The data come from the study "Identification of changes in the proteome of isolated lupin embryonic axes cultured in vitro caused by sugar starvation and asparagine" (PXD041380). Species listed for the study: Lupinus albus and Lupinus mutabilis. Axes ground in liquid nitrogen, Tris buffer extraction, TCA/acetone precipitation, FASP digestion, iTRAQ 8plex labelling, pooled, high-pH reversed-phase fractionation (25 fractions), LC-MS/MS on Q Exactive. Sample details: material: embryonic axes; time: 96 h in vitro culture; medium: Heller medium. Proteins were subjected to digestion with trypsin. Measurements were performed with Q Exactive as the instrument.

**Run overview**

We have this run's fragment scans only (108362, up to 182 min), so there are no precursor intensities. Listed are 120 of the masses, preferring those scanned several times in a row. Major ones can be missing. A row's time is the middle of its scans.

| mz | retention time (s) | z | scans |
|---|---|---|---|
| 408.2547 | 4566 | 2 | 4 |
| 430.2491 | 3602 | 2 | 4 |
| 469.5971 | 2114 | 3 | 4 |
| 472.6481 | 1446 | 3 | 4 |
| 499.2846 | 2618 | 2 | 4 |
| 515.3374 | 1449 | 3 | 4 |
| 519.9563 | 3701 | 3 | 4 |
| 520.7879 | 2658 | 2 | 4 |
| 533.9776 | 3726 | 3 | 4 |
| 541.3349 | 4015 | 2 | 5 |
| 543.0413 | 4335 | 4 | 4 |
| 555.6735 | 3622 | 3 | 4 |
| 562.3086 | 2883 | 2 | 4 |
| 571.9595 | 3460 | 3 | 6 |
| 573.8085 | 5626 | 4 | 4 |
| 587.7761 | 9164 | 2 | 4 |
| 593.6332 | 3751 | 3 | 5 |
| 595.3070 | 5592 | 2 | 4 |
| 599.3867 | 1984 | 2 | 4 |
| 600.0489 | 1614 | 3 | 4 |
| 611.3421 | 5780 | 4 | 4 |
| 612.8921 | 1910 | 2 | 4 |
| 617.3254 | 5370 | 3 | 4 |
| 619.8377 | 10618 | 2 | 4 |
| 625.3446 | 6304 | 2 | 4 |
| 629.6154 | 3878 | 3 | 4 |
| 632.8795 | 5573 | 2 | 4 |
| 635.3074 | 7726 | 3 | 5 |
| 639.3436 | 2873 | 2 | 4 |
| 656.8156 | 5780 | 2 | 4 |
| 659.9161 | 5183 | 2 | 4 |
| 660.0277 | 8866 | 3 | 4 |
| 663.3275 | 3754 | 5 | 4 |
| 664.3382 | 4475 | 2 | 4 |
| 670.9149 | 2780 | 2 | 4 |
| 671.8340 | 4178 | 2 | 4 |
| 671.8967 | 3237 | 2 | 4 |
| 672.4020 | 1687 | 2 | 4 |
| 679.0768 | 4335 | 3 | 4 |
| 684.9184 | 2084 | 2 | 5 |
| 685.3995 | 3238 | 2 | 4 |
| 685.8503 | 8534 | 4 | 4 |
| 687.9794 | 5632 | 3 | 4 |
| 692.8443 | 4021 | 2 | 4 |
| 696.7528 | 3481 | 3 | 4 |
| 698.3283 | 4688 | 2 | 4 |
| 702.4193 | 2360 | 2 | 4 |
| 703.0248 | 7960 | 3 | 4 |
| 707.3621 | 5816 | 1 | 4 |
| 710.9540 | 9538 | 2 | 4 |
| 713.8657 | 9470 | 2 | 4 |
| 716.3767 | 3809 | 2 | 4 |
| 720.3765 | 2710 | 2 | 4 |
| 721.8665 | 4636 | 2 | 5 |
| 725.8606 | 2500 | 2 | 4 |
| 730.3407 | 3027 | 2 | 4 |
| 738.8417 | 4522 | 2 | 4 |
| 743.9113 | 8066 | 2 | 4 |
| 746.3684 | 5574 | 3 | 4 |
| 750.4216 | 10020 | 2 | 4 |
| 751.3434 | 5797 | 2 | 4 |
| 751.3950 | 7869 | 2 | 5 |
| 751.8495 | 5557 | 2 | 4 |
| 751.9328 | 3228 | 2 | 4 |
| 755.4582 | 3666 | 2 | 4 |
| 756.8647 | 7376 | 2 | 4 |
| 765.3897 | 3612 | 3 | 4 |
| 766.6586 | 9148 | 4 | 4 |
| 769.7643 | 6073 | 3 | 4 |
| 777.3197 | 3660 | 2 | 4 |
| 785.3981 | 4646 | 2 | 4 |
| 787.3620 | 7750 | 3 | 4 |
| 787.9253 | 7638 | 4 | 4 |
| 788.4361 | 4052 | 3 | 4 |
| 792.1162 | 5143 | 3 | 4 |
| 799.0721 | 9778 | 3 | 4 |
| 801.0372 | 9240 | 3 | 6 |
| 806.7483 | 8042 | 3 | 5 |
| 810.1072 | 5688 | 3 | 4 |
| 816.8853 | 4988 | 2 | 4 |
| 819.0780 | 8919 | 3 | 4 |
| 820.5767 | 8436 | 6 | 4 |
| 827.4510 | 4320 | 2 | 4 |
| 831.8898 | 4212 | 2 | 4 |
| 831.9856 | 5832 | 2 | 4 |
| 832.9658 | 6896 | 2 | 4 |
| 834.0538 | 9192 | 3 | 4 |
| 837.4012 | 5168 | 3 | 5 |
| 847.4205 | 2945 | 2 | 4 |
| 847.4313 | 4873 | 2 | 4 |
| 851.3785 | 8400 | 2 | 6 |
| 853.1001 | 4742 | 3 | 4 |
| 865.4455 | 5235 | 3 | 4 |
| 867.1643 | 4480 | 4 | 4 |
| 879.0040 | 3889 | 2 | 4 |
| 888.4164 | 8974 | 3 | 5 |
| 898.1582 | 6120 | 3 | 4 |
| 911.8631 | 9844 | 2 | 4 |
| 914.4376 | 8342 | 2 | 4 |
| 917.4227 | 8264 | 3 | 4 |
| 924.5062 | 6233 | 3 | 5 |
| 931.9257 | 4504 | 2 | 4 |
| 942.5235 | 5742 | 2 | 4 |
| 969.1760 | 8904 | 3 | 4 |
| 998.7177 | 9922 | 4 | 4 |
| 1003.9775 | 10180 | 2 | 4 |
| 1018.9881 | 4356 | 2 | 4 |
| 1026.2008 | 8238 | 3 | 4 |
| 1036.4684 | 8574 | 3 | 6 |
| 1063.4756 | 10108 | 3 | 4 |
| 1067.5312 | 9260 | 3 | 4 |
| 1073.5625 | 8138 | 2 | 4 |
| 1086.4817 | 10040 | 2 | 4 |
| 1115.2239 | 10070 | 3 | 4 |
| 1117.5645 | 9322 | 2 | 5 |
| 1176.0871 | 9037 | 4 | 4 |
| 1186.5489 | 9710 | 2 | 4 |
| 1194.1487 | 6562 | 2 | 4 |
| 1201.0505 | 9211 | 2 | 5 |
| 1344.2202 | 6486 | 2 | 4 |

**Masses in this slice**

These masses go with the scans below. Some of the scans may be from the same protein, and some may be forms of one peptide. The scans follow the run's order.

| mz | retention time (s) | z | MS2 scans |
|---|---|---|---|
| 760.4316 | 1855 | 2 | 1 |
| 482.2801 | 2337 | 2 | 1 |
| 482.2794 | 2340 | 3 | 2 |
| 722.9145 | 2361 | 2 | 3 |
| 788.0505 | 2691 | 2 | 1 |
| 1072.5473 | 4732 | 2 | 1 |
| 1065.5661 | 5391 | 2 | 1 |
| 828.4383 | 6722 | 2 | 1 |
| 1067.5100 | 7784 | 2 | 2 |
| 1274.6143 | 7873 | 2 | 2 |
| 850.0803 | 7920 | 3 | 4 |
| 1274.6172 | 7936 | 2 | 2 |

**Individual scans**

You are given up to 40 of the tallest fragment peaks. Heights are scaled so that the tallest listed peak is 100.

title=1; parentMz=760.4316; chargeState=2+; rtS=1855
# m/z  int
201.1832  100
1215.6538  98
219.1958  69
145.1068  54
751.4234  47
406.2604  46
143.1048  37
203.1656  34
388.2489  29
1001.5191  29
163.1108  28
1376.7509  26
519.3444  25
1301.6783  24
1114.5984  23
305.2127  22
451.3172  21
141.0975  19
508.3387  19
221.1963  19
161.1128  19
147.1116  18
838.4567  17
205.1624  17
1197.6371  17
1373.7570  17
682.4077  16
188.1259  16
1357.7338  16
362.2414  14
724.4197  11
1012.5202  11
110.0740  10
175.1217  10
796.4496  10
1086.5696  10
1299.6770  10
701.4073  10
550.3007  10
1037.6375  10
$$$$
Match: [+304.2054]-TIYNSEGK[+304.2054]
ID confidence: near certain
Other contenders: -
Source protein: Adenylosuccinate synthetase, chloroplastic (PURA, A0A6A4NF77, Lupinus albus)
Matched peaks:
451.3172 y1
508.3387 y2
724.4197 y4
838.4567 y5
1001.5191 y6
1114.5984 y7
406.2604 b1
519.3444 b2
682.4077 b3
796.4496 b4
1012.5202 b6
751.4234 precursor-H2O^2
305.2127 tag ion

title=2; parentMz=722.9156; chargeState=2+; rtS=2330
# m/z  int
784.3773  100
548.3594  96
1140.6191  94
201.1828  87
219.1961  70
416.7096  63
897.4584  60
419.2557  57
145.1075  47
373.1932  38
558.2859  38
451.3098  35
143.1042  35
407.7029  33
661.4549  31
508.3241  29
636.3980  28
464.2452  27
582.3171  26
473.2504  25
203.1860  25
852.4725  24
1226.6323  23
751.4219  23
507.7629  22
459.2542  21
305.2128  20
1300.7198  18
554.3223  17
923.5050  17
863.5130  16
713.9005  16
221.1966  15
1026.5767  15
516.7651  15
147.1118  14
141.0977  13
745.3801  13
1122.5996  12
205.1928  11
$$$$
Match: [+304.2054]-NYSDLPK[+304.2054]
ID confidence: near certain
Other contenders: -
Source protein: Adenylosuccinate synthetase, chloroplastic (PURA, A0A6A4NF77, Lupinus albus)
Matched peaks:
661.4549 y3
863.5130 y5
1026.5767 y6
419.2557 b1
582.3171 b2
784.3773 b4
897.4584 b5
554.3223 a2
305.2128 tag ion

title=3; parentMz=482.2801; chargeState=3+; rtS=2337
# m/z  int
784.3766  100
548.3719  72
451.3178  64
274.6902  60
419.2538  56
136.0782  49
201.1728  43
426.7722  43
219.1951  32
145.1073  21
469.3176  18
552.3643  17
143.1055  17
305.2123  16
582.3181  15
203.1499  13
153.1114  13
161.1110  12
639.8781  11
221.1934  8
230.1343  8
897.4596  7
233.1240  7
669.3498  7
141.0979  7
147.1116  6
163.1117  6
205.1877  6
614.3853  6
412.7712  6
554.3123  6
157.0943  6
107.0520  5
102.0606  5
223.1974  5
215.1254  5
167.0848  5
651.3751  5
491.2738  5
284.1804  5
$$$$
The same neutral mass as scan 2, in a different charge state and at about the same time. The peaks in common include scan 2's b1, b2, b4 and b5.
Match: [+304.2054]-NYSDLPK[+304.2054]
ID confidence: near certain
Other contenders: -
Source protein: Adenylosuccinate synthetase, chloroplastic (PURA, A0A6A4NF77, Lupinus albus)
Matched peaks:
451.3178 y1
548.3719 y2
274.6902 y2^2
419.2538 b1
582.3181 b2
669.3498 b3
784.3766 b4
897.4596 b5
305.2123 tag ion

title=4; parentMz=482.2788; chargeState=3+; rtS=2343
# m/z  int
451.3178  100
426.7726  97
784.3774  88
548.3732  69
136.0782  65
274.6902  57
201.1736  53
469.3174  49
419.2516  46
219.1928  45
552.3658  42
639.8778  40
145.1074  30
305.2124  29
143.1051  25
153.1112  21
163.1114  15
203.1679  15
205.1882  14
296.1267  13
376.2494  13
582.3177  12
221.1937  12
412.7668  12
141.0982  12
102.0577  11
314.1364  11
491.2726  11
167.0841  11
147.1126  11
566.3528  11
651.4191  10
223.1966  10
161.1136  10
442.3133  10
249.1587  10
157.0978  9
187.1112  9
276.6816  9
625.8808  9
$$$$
Same neutral mass as scan 2, at another charge and at about the same time. The peaks in common include scan 2's b1, b2 and b4.
Match: [+304.2054]-NYSDLPK[+304.2054]
ID confidence: near certain
Other contenders: -
Source protein: Adenylosuccinate synthetase, chloroplastic (PURA, A0A6A4NF77, Lupinus albus)
Matched peaks:
451.3178 y1
548.3732 y2
274.6902 y2^2
419.2516 b1
582.3177 b2
784.3774 b4
136.0782 imm. Y
305.2124 tag ion

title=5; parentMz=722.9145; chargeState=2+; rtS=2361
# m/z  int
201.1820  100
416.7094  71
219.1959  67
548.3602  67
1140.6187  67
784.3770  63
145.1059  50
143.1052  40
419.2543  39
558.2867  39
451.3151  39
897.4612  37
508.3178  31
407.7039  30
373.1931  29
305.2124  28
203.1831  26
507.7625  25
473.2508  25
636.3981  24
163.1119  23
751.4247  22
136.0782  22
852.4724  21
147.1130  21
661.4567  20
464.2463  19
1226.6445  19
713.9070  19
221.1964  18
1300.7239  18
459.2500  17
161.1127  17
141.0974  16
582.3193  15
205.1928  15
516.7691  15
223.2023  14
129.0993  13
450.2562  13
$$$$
The same neutral mass as scan 4, in a different charge state and at about the same time. Shared peaks include scan 4's b1, b2, b4 and y1.
Match: [+304.2054]-NYSDLPK[+304.2054]
ID confidence: near certain
Other contenders: -
Source protein: Adenylosuccinate synthetase, chloroplastic (PURA, A0A6A4NF77, Lupinus albus)
Matched peaks:
451.3151 y1
661.4567 y3
419.2543 b1
582.3193 b2
784.3770 b4
897.4612 b5
713.9070 precursor-H2O^2
136.0782 imm. Y
305.2124 tag ion

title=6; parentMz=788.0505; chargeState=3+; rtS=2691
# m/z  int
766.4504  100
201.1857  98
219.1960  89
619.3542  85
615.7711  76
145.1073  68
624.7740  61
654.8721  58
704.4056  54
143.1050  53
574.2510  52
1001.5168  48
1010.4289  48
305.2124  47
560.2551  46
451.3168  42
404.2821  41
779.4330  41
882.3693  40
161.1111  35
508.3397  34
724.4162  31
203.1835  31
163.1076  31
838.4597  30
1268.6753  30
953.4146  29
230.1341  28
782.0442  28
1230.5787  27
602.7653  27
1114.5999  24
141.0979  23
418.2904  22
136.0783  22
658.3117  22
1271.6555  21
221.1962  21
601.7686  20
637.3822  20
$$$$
Compared with scan 1, this peptide measures about 842.28 Da heavier. The peaks in common include scan 1's y1, y2, y4, y5, y6 and y7.
Match: [+304.2054]-C[+45.9877]QGGAN[+0.9840]AGHTIYNSEGK[+304.2054]
ID confidence: very likely
Other contenders: [+304.2054]-C[+45.9877]Q[+0.9840]GGANAGHTIYNSEGK[+304.2054] - long shot
Source protein: Adenylosuccinate synthetase, chloroplastic (PURA, A0A6A4NF77, Lupinus albus)
Matched peaks (first sequence):
451.3168 y1
508.3397 y2
637.3822 y3
724.4162 y4
838.4597 y5
1001.5168 y6
1114.5999 y7
882.3693 b6
953.4146 b7
1010.4289 b8
574.2510 b9^2
624.7740 b10^2
615.7711 b10-H2O^2
782.0442 precursor-H2O^3
136.0783 imm. Y
305.2124 tag ion

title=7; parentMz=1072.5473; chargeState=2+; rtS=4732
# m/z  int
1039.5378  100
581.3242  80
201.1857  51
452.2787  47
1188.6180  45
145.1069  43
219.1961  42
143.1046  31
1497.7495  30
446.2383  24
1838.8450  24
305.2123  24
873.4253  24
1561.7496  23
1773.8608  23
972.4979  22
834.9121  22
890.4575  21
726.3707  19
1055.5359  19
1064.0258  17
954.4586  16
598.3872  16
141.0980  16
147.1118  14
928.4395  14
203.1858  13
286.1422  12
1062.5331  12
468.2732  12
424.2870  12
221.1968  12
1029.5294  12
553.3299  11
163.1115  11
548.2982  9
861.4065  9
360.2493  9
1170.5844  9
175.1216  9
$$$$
Match: [+304.2054]-FEPM[+15.9949]EPGSGYEFK[+304.2054] via the M+2 peak
ID confidence: toss-up
Other contenders: -
Source protein: Elongation factor G, chloroplastic (Lalb_Chr05g0225191, A0A6A5MM39, Lupinus albus), if the peptide is right
Matched peaks:
598.3872 y2
1188.6180 y8
1561.7496 y11
452.2787 b1
581.3242 b2
954.4586 b5
1497.7495 y11-CH4SO
890.4575 b5-CH4SO
424.2870 a1
553.3299 a2
1039.5378 precursor-CH4SO^2
1062.5331 precursor-H2O^2
305.2123 tag ion

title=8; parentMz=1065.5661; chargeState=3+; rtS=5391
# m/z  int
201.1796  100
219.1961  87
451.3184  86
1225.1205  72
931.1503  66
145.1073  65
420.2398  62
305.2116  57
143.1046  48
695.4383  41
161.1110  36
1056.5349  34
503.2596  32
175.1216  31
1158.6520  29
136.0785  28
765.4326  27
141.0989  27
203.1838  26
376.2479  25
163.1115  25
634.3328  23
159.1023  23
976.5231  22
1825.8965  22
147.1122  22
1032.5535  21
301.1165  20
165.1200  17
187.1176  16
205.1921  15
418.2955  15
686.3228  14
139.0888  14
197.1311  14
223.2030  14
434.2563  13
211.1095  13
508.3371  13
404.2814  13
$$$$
Match: none found

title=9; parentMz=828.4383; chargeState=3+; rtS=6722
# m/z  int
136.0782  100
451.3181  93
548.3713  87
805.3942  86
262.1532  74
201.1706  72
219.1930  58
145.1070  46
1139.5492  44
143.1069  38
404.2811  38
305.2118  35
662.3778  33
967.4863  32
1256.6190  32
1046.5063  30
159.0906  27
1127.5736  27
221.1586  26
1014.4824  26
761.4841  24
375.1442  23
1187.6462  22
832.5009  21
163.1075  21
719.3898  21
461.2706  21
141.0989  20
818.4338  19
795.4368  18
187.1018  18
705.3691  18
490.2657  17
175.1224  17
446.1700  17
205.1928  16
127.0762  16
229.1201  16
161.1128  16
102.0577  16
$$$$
Match: [+304.2054]-VEVVTPEEHLGDVIGDLN[+0.9840]SR
ID confidence: toss-up
Other contenders: -
Source protein: Elongation factor G, chloroplastic (Lalb_Chr05g0225191, A0A6A5MM39, Lupinus albus), if the peptide is right
Matched peaks:
175.1224 y1
262.1532 y2
490.2657 y4
1046.5063 y10
404.2811 b1
832.5009 b5
1187.6462 b8
719.3898 b10^2
967.4863 y18-NH3^2
305.2118 tag ion

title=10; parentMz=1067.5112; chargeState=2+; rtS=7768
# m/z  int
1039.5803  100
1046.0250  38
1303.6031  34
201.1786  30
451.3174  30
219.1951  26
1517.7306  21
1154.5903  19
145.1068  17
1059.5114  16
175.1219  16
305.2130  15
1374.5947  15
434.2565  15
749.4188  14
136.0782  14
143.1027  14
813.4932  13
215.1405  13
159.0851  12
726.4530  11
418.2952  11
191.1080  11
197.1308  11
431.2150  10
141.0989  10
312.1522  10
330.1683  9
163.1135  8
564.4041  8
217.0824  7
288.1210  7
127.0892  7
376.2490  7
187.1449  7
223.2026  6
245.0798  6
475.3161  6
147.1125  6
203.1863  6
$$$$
Match: DTITGETLC[+45.9877]DPESPIVLER
ID confidence: near certain
Other contenders: -
Source protein: Elongation factor G, chloroplastic (Lalb_Chr05g0225191, A0A6A5MM39, Lupinus albus)
Matched peaks:
175.1219 y1
726.4530 y6
813.4932 y7
1039.5803 y9
1154.5903 y10
1303.6031 y11
1517.7306 y13
217.0824 b2
330.1683 b3
431.2150 b4
312.1522 b3-H2O
288.1210 internal TGE

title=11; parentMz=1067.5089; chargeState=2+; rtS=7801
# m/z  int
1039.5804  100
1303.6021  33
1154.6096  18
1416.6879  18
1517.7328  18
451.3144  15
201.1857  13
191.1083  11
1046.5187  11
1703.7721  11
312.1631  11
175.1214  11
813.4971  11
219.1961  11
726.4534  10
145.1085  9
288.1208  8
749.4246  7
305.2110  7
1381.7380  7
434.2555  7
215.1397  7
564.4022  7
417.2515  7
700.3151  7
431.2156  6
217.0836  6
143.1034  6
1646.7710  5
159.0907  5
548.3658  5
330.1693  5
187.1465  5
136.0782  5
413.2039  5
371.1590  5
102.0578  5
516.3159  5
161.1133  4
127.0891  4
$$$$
Same precursor as scan 10. Recurring here: that scan's b4, y1, y6, y7, y9, y10, y11 and y13.
Match: DTITGETLC[+45.9877]DPESPIVLER
ID confidence: near certain
Other contenders: -
Source protein: Elongation factor G, chloroplastic (Lalb_Chr05g0225191, A0A6A5MM39, Lupinus albus)
Matched peaks:
175.1214 y1
417.2515 y3
516.3159 y4
726.4534 y6
813.4971 y7
1039.5804 y9
1154.6096 y10
1303.6021 y11
1416.6879 y12
1517.7328 y13
1646.7710 y14
1703.7721 y15
217.0836 b2
330.1693 b3
431.2156 b4
413.2039 b4-H2O
700.3151 b7-H2O
187.1465 internal TI-CO
215.1397 internal TI
288.1208 internal TGE

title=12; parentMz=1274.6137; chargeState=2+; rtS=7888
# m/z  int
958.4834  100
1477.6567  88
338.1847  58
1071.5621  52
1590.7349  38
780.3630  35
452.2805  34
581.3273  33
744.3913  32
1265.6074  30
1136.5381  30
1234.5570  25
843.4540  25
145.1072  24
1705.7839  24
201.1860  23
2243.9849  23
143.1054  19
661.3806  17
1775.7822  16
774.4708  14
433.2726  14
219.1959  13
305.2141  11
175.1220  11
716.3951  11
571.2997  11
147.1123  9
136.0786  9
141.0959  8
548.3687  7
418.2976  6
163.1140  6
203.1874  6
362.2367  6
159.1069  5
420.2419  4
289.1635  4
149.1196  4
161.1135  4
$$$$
Match: [+304.2054]-FEYVDIPEDLQDQAQDYR
ID confidence: near certain
Other contenders: -
Source protein: Elongation factor G, chloroplastic (Lalb_Chr05g0225191, A0A6A5MM39, Lupinus albus)
Matched peaks:
175.1220 y1
338.1847 y2
780.3630 y6
1136.5381 y9
1477.6567 y12
1590.7349 y13
1705.7839 y14
452.2805 b1
581.3273 b2
744.3913 b3
843.4540 b4
958.4834 b5
1071.5621 b6
1234.5570 y10-NH3
716.3951 a3
1265.6074 precursor-H2O^2
136.0786 imm. Y
305.2141 tag ion

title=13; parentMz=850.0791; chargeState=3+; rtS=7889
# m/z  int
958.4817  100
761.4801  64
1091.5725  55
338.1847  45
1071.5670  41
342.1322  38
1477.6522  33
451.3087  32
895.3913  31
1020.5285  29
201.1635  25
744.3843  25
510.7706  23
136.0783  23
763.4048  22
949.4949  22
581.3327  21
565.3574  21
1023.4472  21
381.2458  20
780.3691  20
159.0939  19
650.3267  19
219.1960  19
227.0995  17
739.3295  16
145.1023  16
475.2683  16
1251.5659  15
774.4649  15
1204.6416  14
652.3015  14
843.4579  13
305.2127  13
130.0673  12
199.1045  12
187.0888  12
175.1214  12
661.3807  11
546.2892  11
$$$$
Same neutral mass as scan 12, at another charge and at about the same time. The peaks in common include scan 12's b3, b4, b5, b6, y1, y2, y6 and y12.
Match: [+304.2054]-FEYVDIPEDLQDQAQDYR
ID confidence: near certain
Other contenders: -
Source protein: Elongation factor G, chloroplastic (Lalb_Chr05g0225191, A0A6A5MM39, Lupinus albus)
Matched peaks:
175.1214 y1
338.1847 y2
652.3015 y5
780.3691 y6
895.3913 y7
1023.4472 y8
1251.5659 y10
1477.6522 y12
739.3295 y12^2
581.3327 b2
744.3843 b3
843.4579 b4
958.4817 b5
1071.5670 b6
342.1322 internal PED
136.0783 imm. Y
305.2127 tag ion

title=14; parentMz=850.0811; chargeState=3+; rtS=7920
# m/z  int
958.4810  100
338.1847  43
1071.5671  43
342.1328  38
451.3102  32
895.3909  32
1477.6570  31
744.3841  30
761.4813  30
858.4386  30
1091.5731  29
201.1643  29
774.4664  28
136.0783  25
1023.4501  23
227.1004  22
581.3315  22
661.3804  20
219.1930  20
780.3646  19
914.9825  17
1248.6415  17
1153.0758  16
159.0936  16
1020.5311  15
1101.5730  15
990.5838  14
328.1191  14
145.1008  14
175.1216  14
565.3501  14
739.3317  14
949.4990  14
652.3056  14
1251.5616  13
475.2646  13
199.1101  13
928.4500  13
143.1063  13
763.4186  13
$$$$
Same precursor as scan 13. The peaks in common include scan 13's y2, y5, y6, y7, y8, y10, y12 and y12^2.
Match: [+304.2054]-FEYVDIPEDLQDQAQDYR
ID confidence: near certain
Other contenders: -
Source protein: Elongation factor G, chloroplastic (Lalb_Chr05g0225191, A0A6A5MM39, Lupinus albus)
Matched peaks:
175.1216 y1
338.1847 y2
652.3056 y5
780.3646 y6
895.3909 y7
1023.4501 y8
1251.5616 y10
1477.6570 y12
739.3317 y12^2
744.3841 b3
958.4810 b5
1071.5671 b6
342.1328 internal PED
136.0783 imm. Y

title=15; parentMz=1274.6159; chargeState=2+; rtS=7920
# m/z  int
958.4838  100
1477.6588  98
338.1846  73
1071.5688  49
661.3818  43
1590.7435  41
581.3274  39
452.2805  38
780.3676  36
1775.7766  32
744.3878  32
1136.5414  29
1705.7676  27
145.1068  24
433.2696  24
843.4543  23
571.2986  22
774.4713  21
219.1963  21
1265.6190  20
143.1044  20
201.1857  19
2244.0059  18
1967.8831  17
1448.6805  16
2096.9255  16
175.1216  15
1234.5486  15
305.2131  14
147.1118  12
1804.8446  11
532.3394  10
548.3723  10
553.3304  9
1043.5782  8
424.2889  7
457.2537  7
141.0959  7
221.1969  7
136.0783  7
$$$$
The same neutral mass as scan 13, in a different charge state. Recurring here: scan 13's b3, b4, b5, b6, y1, y2, y6 and y12.
Match: [+304.2054]-FEYVDIPEDLQDQAQDYR
ID confidence: near certain
Other contenders: -
Source protein: Elongation factor G, chloroplastic (Lalb_Chr05g0225191, A0A6A5MM39, Lupinus albus)
Matched peaks:
175.1216 y1
338.1846 y2
780.3676 y6
1136.5414 y9
1477.6588 y12
1590.7435 y13
1705.7676 y14
1804.8446 y15
1967.8831 y16
2096.9255 y17
452.2805 b1
581.3274 b2
744.3878 b3
843.4543 b4
958.4838 b5
1071.5688 b6
1234.5486 y10-NH3
424.2889 a1
553.3304 a2
1043.5782 a6
1265.6190 precursor-H2O^2
136.0783 imm. Y
305.2131 tag ion

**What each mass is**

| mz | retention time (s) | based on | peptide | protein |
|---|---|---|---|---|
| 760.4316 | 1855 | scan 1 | [+304.2054]-TIYNSEGK[+304.2054] | PURA |
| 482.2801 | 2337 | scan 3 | [+304.2054]-NYSDLPK[+304.2054] | PURA |
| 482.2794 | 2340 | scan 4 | [+304.2054]-NYSDLPK[+304.2054] | PURA |
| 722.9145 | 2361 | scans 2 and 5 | [+304.2054]-NYSDLPK[+304.2054] | PURA |
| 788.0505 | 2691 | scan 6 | [+304.2054]-C[+45.9877]QGGAN[+0.9840]AGHTIYNSEGK[+304.2054] (site uncertain) | PURA |
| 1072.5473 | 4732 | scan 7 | [+304.2054]-FEPM[+15.9949]EPGSGYEFK[+304.2054] via the M+2 peak (only a guess) | Elongation factor G, chloroplastic (A0A6A5MM39), if the peptide is right |
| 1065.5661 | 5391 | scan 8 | unlabelled | - |
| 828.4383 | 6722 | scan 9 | [+304.2054]-VEVVTPEEHLGDVIGDLN[+0.9840]SR (uncertain) | Elongation factor G, chloroplastic (A0A6A5MM39), if the peptide is right |
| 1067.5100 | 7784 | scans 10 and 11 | DTITGETLC[+45.9877]DPESPIVLER | Elongation factor G, chloroplastic (A0A6A5MM39) |
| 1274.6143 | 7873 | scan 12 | [+304.2054]-FEYVDIPEDLQDQAQDYR | Elongation factor G, chloroplastic (A0A6A5MM39) |
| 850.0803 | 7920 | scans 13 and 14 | [+304.2054]-FEYVDIPEDLQDQAQDYR | Elongation factor G, chloroplastic (A0A6A5MM39) |
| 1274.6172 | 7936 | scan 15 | [+304.2054]-FEYVDIPEDLQDQAQDYR | Elongation factor G, chloroplastic (A0A6A5MM39) |

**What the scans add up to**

- Scans 1, 2, 3, 4, 5 and 6: 3 peptides of Adenylosuccinate synthetase, chloroplastic (PURA, A0A6A4NF77, Lupinus albus). These scans cover residues 92-108 and 446-452 of its 484 residues.
- Scans 10, 11, 12, 13, 14 and 15: 2 peptides of Elongation factor G, chloroplastic (Lalb_Chr05g0225191, A0A6A5MM39, Lupinus albus). These scans cover residues 282-299 and 470-488 of its 784 residues. Scans 7 and 9 may belong here too.